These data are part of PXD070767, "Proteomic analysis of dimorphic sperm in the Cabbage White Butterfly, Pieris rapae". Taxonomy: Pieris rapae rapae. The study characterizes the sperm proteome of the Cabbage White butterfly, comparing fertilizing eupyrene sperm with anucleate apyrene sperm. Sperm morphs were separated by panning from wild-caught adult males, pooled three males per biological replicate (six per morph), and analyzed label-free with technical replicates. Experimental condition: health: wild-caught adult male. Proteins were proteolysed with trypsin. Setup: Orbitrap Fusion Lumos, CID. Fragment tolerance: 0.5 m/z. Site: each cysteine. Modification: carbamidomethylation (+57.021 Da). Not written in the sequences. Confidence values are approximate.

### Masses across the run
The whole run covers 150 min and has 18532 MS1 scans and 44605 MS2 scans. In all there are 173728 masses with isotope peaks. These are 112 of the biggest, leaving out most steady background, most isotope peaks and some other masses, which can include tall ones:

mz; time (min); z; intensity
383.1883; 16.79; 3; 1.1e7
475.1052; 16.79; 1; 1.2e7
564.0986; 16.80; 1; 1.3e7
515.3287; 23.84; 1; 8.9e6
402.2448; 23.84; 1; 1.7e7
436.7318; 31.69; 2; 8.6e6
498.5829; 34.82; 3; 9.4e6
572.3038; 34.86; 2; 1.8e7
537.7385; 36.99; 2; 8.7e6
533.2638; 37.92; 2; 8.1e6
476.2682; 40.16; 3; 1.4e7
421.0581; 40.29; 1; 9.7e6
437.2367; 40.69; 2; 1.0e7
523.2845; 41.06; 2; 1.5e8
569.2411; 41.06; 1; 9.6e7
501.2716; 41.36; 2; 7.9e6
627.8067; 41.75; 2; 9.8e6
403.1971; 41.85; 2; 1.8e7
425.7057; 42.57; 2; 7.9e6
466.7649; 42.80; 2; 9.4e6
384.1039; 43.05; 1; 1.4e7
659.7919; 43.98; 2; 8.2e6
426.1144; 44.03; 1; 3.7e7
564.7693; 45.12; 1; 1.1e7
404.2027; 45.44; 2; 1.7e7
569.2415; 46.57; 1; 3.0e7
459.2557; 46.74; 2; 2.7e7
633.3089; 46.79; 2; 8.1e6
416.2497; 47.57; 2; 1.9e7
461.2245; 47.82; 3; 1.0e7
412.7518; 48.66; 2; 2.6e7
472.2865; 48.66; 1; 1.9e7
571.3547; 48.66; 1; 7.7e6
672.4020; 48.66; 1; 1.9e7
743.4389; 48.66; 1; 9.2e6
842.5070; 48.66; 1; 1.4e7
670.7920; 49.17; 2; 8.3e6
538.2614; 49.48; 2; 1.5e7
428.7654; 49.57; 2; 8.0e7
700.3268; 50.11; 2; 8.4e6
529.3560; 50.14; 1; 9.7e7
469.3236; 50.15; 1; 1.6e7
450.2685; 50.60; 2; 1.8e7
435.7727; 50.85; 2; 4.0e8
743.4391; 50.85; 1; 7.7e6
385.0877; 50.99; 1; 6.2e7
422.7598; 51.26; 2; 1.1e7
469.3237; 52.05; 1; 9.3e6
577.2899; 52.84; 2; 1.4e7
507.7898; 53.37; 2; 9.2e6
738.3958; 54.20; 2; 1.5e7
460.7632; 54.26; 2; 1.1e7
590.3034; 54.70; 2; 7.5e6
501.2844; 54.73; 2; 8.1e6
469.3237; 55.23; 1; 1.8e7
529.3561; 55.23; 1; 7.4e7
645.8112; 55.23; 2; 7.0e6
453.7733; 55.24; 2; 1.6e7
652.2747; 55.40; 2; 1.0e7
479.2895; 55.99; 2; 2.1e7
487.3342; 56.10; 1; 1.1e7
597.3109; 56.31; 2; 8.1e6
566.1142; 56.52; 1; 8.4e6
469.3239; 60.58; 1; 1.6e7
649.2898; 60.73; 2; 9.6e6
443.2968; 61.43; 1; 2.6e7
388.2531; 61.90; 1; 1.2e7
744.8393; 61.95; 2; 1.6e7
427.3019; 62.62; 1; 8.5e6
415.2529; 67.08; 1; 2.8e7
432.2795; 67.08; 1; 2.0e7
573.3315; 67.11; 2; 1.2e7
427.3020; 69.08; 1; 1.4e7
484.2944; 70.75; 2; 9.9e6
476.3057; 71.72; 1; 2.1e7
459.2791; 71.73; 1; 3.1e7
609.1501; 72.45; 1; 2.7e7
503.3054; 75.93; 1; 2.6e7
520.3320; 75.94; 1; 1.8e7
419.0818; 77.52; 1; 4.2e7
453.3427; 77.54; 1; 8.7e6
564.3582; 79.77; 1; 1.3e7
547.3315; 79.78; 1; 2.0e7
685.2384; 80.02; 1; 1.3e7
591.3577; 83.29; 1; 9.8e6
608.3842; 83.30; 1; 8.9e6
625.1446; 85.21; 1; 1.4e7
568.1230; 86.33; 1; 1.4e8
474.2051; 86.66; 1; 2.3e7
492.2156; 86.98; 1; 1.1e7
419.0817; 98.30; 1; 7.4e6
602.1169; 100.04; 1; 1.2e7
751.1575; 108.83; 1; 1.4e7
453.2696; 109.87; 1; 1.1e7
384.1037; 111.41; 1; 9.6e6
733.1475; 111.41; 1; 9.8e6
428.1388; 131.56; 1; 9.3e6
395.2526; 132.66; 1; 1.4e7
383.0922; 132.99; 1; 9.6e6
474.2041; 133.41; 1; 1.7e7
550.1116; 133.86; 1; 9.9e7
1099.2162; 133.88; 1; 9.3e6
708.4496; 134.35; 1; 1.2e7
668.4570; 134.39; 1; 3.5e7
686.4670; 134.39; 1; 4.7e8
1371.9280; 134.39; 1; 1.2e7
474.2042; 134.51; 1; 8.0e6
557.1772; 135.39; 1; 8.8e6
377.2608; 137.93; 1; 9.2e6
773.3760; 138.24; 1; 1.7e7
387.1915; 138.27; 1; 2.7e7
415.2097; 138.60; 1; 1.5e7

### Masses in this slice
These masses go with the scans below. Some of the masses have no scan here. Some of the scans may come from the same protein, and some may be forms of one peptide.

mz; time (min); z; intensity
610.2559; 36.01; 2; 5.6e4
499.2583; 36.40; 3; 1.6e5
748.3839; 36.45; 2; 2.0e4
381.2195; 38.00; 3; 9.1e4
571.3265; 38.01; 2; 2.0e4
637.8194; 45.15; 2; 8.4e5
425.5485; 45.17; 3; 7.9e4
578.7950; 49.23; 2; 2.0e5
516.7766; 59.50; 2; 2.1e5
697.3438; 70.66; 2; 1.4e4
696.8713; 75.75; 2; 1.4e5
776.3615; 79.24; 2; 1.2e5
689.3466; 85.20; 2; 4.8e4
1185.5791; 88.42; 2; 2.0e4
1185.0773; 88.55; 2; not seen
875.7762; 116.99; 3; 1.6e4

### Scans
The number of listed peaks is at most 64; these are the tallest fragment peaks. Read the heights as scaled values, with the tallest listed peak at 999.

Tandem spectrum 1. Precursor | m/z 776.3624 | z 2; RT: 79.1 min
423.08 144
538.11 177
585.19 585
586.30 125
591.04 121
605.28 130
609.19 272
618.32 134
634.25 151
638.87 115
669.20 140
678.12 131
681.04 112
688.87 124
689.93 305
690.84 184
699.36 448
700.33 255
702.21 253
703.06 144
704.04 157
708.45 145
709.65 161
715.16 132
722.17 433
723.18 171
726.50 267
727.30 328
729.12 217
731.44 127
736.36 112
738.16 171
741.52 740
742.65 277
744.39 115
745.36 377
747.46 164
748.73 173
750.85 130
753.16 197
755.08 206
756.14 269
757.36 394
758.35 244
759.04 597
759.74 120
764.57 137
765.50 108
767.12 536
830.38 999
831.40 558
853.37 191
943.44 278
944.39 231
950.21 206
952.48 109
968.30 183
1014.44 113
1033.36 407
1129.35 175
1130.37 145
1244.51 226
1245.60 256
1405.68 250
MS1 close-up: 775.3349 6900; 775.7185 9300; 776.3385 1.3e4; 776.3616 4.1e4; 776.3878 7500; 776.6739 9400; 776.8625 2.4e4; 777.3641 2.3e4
Suggested sequence: FCDDAIMNPDLLK
Posterior probability: 99%
Interpreted peaks:
| m/z | ion |
|---|---|
| 423.08 | b3 |
| 538.11 | b4 |
| 585.19 | y5 |
| 586.30 | y5 isotope |
| 591.04 | b5-18 |
| 609.19 | b5 |
| 699.36 | y6 |
| 700.33 | y6 isotope |
| 722.17 | b6 |
| 723.18 | b6 isotope |
| 767.12 | parent-18^2+ |
| 830.38 | y7 |
| 831.40 | y7 isotope |
| 853.37 | b7 |
| 943.44 | y8 |
| 950.21 | b8-17 |
| 1014.44 | y9 |
| 1244.51 | y11 |
| 1405.68 | b12 |

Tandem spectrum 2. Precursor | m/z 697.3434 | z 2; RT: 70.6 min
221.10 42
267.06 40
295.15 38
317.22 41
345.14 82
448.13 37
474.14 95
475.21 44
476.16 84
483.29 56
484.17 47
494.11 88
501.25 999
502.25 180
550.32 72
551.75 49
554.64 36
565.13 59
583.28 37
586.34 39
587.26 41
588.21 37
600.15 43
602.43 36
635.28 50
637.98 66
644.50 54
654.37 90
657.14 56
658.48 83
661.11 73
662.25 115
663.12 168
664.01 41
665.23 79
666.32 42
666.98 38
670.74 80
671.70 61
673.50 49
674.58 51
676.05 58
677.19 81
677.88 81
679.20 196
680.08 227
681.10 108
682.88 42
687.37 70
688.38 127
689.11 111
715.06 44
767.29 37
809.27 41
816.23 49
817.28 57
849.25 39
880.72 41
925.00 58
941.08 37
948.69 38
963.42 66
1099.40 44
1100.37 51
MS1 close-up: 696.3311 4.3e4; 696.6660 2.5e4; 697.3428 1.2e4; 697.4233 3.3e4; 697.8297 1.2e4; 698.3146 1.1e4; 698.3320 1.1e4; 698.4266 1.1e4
Suggested sequence: FFANM[Oxidation]ISTTAFK
Posterior probability: 90%
Interpreted peaks:
| m/z | ion |
|---|---|
| 267.06 | a2 |
| 295.15 | b2 |
| 654.37 | y6 |
| 688.38 | parent-18^2+ |
| 767.29 | y7 |
| 809.27 | b7-18 |
| 1099.40 | y10 |
| 1100.37 | b10 |

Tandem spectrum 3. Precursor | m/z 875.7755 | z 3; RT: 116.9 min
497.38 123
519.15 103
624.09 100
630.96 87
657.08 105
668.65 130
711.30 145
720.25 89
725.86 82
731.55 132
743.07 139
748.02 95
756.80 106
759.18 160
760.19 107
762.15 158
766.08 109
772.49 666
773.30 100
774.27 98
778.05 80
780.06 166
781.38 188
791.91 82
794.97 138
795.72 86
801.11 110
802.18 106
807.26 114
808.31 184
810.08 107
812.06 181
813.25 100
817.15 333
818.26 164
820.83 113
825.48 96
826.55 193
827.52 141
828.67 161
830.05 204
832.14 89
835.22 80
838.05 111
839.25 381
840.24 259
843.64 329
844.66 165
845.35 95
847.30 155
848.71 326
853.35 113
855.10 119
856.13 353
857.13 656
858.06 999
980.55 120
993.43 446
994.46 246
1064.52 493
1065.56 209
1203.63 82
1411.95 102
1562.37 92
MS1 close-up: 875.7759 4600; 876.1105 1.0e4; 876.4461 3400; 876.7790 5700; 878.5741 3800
Suggested sequence: AIFGEVDWNDVDTVAPVFISFVGK
Posterior probability: 60%
Interpreted peaks:
| m/z | ion |
|---|---|
| 497.38 | y9^2+ |
| 772.49 | b14-18^2+ |
| 781.38 | b14^2+ |
| 817.15 | b15^2+ |
| 993.43 | y9 |
| 994.46 | y9 isotope |
| 1064.52 | y10 |
| 1065.56 | y10 isotope |

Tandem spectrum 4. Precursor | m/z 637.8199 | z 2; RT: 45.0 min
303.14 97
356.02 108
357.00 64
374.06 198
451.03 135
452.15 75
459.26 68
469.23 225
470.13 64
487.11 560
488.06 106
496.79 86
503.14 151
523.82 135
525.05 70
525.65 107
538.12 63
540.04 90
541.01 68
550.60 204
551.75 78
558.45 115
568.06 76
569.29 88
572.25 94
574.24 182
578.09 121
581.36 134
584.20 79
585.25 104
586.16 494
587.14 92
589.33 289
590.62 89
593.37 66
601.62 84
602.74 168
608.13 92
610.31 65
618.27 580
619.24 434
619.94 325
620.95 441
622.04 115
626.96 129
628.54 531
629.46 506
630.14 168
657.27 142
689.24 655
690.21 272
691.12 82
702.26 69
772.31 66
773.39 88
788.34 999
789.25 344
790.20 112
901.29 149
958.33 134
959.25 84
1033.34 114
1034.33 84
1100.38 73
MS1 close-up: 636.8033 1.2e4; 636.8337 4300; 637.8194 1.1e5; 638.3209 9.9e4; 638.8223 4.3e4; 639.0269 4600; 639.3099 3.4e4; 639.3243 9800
Suggested sequence: SSAAGIVADEAQR
Posterior probability: 99%
Interpreted peaks:
| m/z | ion |
|---|---|
| 303.14 | y2 |
| 356.02 | b5-18 |
| 374.06 | b5 or y3 |
| 487.11 | b6 |
| 488.06 | b6 isotope |
| 503.14 | y4 |
| 568.06 | b7-18 |
| 586.16 | b7 |
| 587.14 | b7 isotope |
| 618.27 | y5 |
| 628.54 | parent-18^2+ |
| 657.27 | b8 |
| 689.24 | y6 |
| 690.21 | y6 isotope |
| 772.31 | b9 |
| 788.34 | y7 |
| 789.25 | y7 isotope |
| 901.29 | b10 or y8 |
| 958.33 | y9 |
| 959.25 | y9 isotope |

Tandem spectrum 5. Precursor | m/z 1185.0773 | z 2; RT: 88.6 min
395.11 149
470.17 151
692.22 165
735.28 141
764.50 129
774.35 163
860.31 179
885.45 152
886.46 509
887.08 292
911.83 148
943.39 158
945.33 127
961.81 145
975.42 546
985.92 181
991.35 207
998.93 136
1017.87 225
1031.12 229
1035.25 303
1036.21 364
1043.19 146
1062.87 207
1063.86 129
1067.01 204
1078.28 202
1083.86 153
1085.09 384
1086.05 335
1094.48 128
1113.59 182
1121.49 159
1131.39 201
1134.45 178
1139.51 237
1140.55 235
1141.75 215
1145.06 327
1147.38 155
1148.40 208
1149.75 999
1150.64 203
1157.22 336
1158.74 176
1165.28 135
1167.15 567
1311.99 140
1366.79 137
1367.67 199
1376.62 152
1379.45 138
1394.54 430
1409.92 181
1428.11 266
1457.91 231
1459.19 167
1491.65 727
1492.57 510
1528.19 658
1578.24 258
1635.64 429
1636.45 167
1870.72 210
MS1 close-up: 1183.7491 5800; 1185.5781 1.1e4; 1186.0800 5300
Suggested sequence: LMGVVSFGSPTCGTPDAPTVFTK
Posterior probability: 90%
Interpreted peaks:
| m/z | ion |
|---|---|
| 395.11 | y3 |
| 692.22 | y6 |
| 774.35 | b8-17 |
| 860.31 | b9-18 |
| 975.42 | y9 or b10 |
| 1062.87 | y21^2+ |
| 1376.62 | y13-18 or b14-18 |
| 1394.54 | y13 |
| 1491.65 | y14 |
| 1492.57 | y14 isotope |
| 1635.64 | y16 |
| 1636.45 | y16 isotope |

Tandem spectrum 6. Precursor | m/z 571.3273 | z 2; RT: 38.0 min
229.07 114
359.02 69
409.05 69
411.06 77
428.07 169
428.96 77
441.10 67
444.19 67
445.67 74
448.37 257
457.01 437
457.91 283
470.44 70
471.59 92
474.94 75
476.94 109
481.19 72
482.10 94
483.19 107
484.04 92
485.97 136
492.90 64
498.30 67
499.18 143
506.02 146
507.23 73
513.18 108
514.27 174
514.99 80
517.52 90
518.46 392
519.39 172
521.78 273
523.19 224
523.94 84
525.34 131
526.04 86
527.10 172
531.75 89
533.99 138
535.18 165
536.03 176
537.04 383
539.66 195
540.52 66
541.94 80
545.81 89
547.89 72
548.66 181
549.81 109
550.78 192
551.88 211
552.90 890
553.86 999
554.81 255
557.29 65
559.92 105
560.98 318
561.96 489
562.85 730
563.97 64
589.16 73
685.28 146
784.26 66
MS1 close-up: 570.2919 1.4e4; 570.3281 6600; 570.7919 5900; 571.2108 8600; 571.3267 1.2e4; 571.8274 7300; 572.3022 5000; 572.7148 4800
Suggested sequence: VEEVKEPALK
Posterior probability: 98%
Interpreted peaks:
| m/z | ion |
|---|---|
| 229.07 | b2 |
| 411.06 | y4-17 |
| 428.07 | y4 |
| 457.01 | b4 |
| 521.78 | y9^2+ |
| 561.96 | parent-18^2+ |
| 685.28 | y6 |
| 784.26 | y7 |

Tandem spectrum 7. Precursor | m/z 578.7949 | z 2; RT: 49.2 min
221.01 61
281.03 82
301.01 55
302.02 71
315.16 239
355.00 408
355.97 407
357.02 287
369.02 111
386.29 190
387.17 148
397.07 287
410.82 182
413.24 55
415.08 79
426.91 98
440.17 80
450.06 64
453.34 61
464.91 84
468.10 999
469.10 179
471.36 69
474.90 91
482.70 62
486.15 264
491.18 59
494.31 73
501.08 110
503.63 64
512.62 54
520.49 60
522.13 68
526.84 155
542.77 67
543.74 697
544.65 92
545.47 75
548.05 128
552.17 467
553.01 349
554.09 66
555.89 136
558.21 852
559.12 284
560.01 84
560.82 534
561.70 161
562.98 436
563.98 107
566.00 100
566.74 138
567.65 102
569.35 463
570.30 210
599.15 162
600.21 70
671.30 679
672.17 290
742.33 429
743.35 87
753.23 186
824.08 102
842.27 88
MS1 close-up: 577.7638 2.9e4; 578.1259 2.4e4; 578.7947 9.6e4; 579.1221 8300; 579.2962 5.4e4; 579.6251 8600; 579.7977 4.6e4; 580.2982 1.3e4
Suggested sequence: EGDLALGDAPAK
Posterior probability: 99%
Interpreted peaks:
| m/z | ion |
|---|---|
| 302.02 | b3 |
| 315.16 | y3 |
| 386.29 | y4 |
| 397.07 | b4-18 |
| 415.08 | b4 |
| 468.10 | b5-18 |
| 469.10 | b5-18 isotope |
| 486.15 | b5 |
| 501.08 | y5 |
| 558.21 | y6 |
| 559.12 | y6 isotope |
| 599.15 | b6 |
| 600.21 | b6 isotope |
| 671.30 | y7 |
| 672.17 | y7 isotope |
| 742.33 | y8 |
| 743.35 | y8 isotope |
| 753.23 | b8-18 |
| 842.27 | b9 |

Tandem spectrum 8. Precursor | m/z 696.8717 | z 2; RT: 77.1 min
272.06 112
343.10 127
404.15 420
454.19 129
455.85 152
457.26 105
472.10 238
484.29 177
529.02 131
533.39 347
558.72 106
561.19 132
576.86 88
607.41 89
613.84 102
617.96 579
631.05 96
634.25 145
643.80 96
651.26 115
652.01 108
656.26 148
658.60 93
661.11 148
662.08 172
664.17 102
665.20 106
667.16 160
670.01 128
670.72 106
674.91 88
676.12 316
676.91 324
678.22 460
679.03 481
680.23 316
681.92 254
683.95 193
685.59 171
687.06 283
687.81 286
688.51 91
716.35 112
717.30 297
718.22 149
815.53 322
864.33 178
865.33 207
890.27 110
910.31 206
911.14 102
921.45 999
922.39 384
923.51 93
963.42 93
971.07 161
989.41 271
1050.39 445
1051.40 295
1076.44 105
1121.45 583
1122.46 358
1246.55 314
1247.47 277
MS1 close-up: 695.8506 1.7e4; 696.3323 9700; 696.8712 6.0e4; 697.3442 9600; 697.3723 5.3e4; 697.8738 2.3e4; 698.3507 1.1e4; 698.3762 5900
Suggested sequence: SAIAEGFDVVSAVK
Posterior probability: 99%
Interpreted peaks:
| m/z | ion |
|---|---|
| 272.06 | b3 |
| 343.10 | b4 |
| 404.15 | y4 |
| 454.19 | b5-18 |
| 472.10 | b5 |
| 529.02 | b6 |
| 561.19 | y11^2+ |
| 617.96 | y12^2+ |
| 676.12 | b7 |
| 687.81 | parent-18^2+ |
| 717.30 | y7 |
| 718.22 | y7 isotope |
| 864.33 | y8 |
| 890.27 | b9 |
| 921.45 | y9 |
| 922.39 | y9 isotope |
| 989.41 | b10 |
| 1050.39 | y10 |
| 1051.40 | y10 isotope |
| 1076.44 | b11 |
| 1121.45 | y11 |
| 1122.46 | y11 isotope |
| 1246.55 | b13 |
| 1247.47 | b13 isotope |

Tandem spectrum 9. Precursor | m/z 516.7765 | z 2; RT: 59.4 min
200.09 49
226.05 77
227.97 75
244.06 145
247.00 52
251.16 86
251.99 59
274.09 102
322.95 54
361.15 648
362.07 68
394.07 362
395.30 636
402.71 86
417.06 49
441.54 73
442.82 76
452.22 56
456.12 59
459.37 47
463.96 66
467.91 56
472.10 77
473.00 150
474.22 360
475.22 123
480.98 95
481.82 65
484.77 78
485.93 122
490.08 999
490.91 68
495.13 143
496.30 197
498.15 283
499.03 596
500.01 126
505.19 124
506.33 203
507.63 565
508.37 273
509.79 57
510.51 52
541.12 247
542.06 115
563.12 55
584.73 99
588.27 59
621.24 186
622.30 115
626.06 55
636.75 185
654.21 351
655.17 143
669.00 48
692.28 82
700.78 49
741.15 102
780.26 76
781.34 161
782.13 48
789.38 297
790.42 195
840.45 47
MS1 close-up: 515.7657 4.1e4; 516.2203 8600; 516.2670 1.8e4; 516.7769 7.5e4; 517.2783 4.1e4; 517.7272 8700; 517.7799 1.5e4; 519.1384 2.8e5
Suggested sequence: ENPAFLSVR
Posterior probability: 99%
Interpreted peaks:
| m/z | ion |
|---|---|
| 226.05 | b2-18 |
| 244.06 | b2 |
| 274.09 | y2 |
| 361.15 | y3 |
| 362.07 | y3 isotope |
| 394.07 | b4-18 |
| 395.30 | y7^2+ |
| 452.22 | y8^2+ |
| 474.22 | y4 |
| 475.22 | y4 isotope |
| 507.63 | parent-18^2+ |
| 541.12 | b5-18 |
| 542.06 | b5-18 isotope |
| 621.24 | y5 |
| 654.21 | b6-18 |
| 655.17 | b6-18 isotope |
| 692.28 | y6 |
| 789.38 | y7 |
| 790.42 | y7 isotope |
| 840.45 | b8-18 |

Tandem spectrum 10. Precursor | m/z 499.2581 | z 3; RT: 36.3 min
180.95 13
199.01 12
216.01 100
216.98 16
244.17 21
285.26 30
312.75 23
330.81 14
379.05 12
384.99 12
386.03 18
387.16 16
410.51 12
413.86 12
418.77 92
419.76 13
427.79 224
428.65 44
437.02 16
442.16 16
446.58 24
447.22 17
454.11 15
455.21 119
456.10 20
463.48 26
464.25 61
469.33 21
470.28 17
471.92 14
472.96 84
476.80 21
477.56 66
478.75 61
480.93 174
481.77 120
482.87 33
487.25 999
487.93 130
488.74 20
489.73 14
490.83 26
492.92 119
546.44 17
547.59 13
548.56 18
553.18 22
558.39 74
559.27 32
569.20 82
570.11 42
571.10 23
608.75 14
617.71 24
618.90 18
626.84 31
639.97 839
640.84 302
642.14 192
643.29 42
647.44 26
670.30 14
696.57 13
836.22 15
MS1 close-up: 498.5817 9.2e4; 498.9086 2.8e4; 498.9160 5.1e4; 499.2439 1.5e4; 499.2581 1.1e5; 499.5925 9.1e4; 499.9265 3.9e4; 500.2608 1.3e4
Suggested sequence: KEEPSAPSTPVEPK
Posterior probability: 85%
Interpreted peaks:
| m/z | ion |
|---|---|
| 244.17 | y2 |
| 285.26 | y5^2+ |
| 418.77 | y8-18^2+ |
| 427.79 | y8^2+ |
| 455.21 | y4-17 or b9-18^2+ |
| 463.48 | y9^2+ |
| 464.25 | b9^2+ |
| 569.20 | y5 |
| 626.84 | b12^2+ |
| 642.14 | b6 |
| 643.29 | b6 isotope |

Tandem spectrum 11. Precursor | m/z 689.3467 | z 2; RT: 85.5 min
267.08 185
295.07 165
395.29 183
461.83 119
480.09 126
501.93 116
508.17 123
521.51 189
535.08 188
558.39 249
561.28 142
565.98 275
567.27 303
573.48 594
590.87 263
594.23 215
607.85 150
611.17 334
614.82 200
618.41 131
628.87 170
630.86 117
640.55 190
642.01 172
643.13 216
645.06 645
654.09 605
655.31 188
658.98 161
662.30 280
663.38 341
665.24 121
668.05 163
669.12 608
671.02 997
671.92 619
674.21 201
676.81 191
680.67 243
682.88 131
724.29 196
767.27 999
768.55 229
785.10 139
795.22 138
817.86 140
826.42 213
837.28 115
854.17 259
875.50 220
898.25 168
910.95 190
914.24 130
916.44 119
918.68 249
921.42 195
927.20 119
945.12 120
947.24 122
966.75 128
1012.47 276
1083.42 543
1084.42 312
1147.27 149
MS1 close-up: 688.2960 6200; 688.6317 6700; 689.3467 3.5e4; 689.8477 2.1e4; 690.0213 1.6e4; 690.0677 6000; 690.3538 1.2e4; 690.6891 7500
Compared with scan 2, this peptide measures about 15.99 Da lighter. The peaks in common include that scan's b2, y6 and y7. Shifted by that mass: that scan's y10 to 1083.42.
Suggested sequence: FFANMISTTAFK
Posterior probability: 99%
Interpreted peaks:
| m/z | ion |
|---|---|
| 267.08 | a2 |
| 295.07 | b2 |
| 480.09 | b4 |
| 567.27 | y5 |
| 594.23 | b5-17 |
| 611.17 | b5 |
| 654.09 | y6 |
| 724.29 | b6 |
| 767.27 | y7 |
| 898.25 | y8 |
| 1012.47 | y9 |
| 1083.42 | y10 |

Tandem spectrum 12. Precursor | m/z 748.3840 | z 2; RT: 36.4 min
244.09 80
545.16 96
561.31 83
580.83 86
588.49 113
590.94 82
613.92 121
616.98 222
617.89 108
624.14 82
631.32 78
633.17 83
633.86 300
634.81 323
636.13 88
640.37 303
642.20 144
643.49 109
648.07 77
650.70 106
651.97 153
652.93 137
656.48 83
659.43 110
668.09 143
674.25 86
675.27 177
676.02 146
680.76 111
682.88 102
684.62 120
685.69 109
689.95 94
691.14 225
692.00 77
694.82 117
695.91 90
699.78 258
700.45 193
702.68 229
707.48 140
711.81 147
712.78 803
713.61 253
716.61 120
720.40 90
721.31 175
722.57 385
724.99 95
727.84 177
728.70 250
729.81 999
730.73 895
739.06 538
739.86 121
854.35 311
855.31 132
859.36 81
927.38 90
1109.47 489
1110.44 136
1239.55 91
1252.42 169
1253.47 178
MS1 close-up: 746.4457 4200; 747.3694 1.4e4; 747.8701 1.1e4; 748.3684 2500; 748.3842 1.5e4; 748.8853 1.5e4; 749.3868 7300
Suggested sequence: KEEPSAPSTPVEPK
Posterior probability: 55%
Interpreted peaks:
| m/z | ion |
|---|---|
| 244.09 | y2 |
| 624.14 | b6-18 |
| 642.20 | b6 |
| 721.31 | b7-18 |
| 854.35 | y8 |
| 855.31 | y8 isotope |
| 927.38 | b9 |
| 1109.47 | y11 |
| 1110.44 | y11 isotope |
| 1252.42 | b12 |

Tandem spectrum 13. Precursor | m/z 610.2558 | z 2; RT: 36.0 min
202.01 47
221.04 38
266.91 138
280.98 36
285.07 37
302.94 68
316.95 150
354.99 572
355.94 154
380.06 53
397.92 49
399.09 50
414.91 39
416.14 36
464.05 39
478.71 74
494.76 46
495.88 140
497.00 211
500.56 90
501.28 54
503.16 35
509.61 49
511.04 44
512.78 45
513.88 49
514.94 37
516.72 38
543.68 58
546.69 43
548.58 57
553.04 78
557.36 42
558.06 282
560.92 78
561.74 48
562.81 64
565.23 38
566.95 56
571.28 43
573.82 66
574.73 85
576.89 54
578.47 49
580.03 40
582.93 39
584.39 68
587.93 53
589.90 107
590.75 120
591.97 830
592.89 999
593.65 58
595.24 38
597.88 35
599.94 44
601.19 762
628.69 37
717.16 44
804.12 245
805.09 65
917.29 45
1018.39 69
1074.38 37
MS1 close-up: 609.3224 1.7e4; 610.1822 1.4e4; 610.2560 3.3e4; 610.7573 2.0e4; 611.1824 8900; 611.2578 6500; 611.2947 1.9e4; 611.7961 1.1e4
Suggested sequence: SNTLSSCYCK
Posterior probability: 70%
Interpreted peaks:
| m/z | ion |
|---|---|
| 202.01 | b2 |
| 285.07 | b3-18 |
| 302.94 | b3 |
| 397.92 | b4-18 |
| 399.09 | b4-17 |
| 500.56 | y8-18^2+ |
| 503.16 | b5 |
| 589.90 | b6 |
| 601.19 | parent-18^2+ |
| 717.16 | y5 |
| 804.12 | y6 |
| 805.09 | y6 isotope |
| 917.29 | y7 |
| 1018.39 | y8 |

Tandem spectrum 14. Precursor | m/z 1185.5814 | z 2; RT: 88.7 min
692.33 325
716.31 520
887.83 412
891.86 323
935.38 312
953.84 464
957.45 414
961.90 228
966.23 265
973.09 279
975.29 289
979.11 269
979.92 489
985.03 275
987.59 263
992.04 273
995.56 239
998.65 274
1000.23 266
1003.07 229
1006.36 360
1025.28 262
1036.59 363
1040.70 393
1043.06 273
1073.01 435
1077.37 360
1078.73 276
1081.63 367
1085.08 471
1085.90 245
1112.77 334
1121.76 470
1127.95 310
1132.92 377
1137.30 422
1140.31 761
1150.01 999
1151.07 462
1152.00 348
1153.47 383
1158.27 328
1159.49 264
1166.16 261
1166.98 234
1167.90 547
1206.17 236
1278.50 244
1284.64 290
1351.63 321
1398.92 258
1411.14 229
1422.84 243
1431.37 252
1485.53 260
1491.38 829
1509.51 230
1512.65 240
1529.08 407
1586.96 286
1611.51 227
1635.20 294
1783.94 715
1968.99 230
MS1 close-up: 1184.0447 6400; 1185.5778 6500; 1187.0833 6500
Suggested sequence: LMGVVSFGSPTCGTPDAPTVFTK with an M+1 precursor
Posterior probability: 60%
Interpreted peaks:
| m/z | ion |
|---|---|
| 692.33 | y6 |
| 716.31 | b7-18 |
| 891.86 | y17^2+ |
| 935.38 | y18^2+ |
| 957.45 | b10-18 |
| 975.29 | y9 or b10 |
| 985.03 | y19^2+ |
| 1968.99 | y19 |

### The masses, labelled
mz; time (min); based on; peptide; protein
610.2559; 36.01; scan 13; SNTLSSCYCK (uncertain); Uncharacterized protein (A0A821X000), if the peptide is right
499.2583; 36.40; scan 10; KEEPSAPSTPVEPK; Uncharacterized protein (A0A821X122)
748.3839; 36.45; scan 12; KEEPSAPSTPVEPK (uncertain); Uncharacterized protein (A0A821X122), if the peptide is right
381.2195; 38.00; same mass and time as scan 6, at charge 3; VEEVKEPALK; Uncharacterized protein (A0A821X122)
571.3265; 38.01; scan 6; VEEVKEPALK; Uncharacterized protein (A0A821X122)
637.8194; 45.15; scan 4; SSAAGIVADEAQR; Uncharacterized protein (A0A821X122)
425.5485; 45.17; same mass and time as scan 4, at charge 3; SSAAGIVADEAQR; Uncharacterized protein (A0A821X122)
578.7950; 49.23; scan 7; EGDLALGDAPAK; Uncharacterized protein (A0A821X122)
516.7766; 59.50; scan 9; ENPAFLSVR; Peptidase S1 domain-containing protein (A0A9P0X175)
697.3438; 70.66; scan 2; FFANM[Oxidation]ISTTAFK; EGF-like domain-containing protein (A0A821Q2U6)
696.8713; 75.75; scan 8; SAIAEGFDVVSAVK; Uncharacterized protein (A0A821X122)
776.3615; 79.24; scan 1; FCDDAIMNPDLLK; EGF-like domain-containing protein (A0A821Q2U6)
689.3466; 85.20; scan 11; FFANMISTTAFK; EGF-like domain-containing protein (A0A821Q2U6)
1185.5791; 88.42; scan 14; LMGVVSFGSPTCGTPDAPTVFTK with an M+1 precursor (uncertain); Peptidase S1 domain-containing protein (A0A9P0X175), if the peptide is right
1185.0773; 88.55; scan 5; LMGVVSFGSPTCGTPDAPTVFTK; Peptidase S1 domain-containing protein (A0A9P0X175)
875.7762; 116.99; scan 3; AIFGEVDWNDVDTVAPVFISFVGK (uncertain); Uncharacterized protein (A0A821X000), if the peptide is right

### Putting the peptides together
- Scans 1, 2 and 11: 2 peptides of EGF-like domain-containing protein (PMACD_LOCUS4156, A0A821Q2U6, Pieris macdunnoughi). These scans cover residues 610-621 and 641-653 of its 663 residues.
- Scans 4, 6, 7, 8 and 10: 5 peptides of Uncharacterized protein (PMACD_LOCUS13961, A0A821X122, Pieris macdunnoughi). These scans cover residues 154-177, 243-269 and 356-367 of its 397 residues. Scan 12 may belong here too.
- Scans 5 and 9: 2 peptides of Peptidase S1 domain-containing protein (PIBRA_LOCUS1334, A0A9P0X175, Pieris brassicae). These scans cover residues 237-245 and 390-412 of its 863 residues. Scan 14 may belong here too.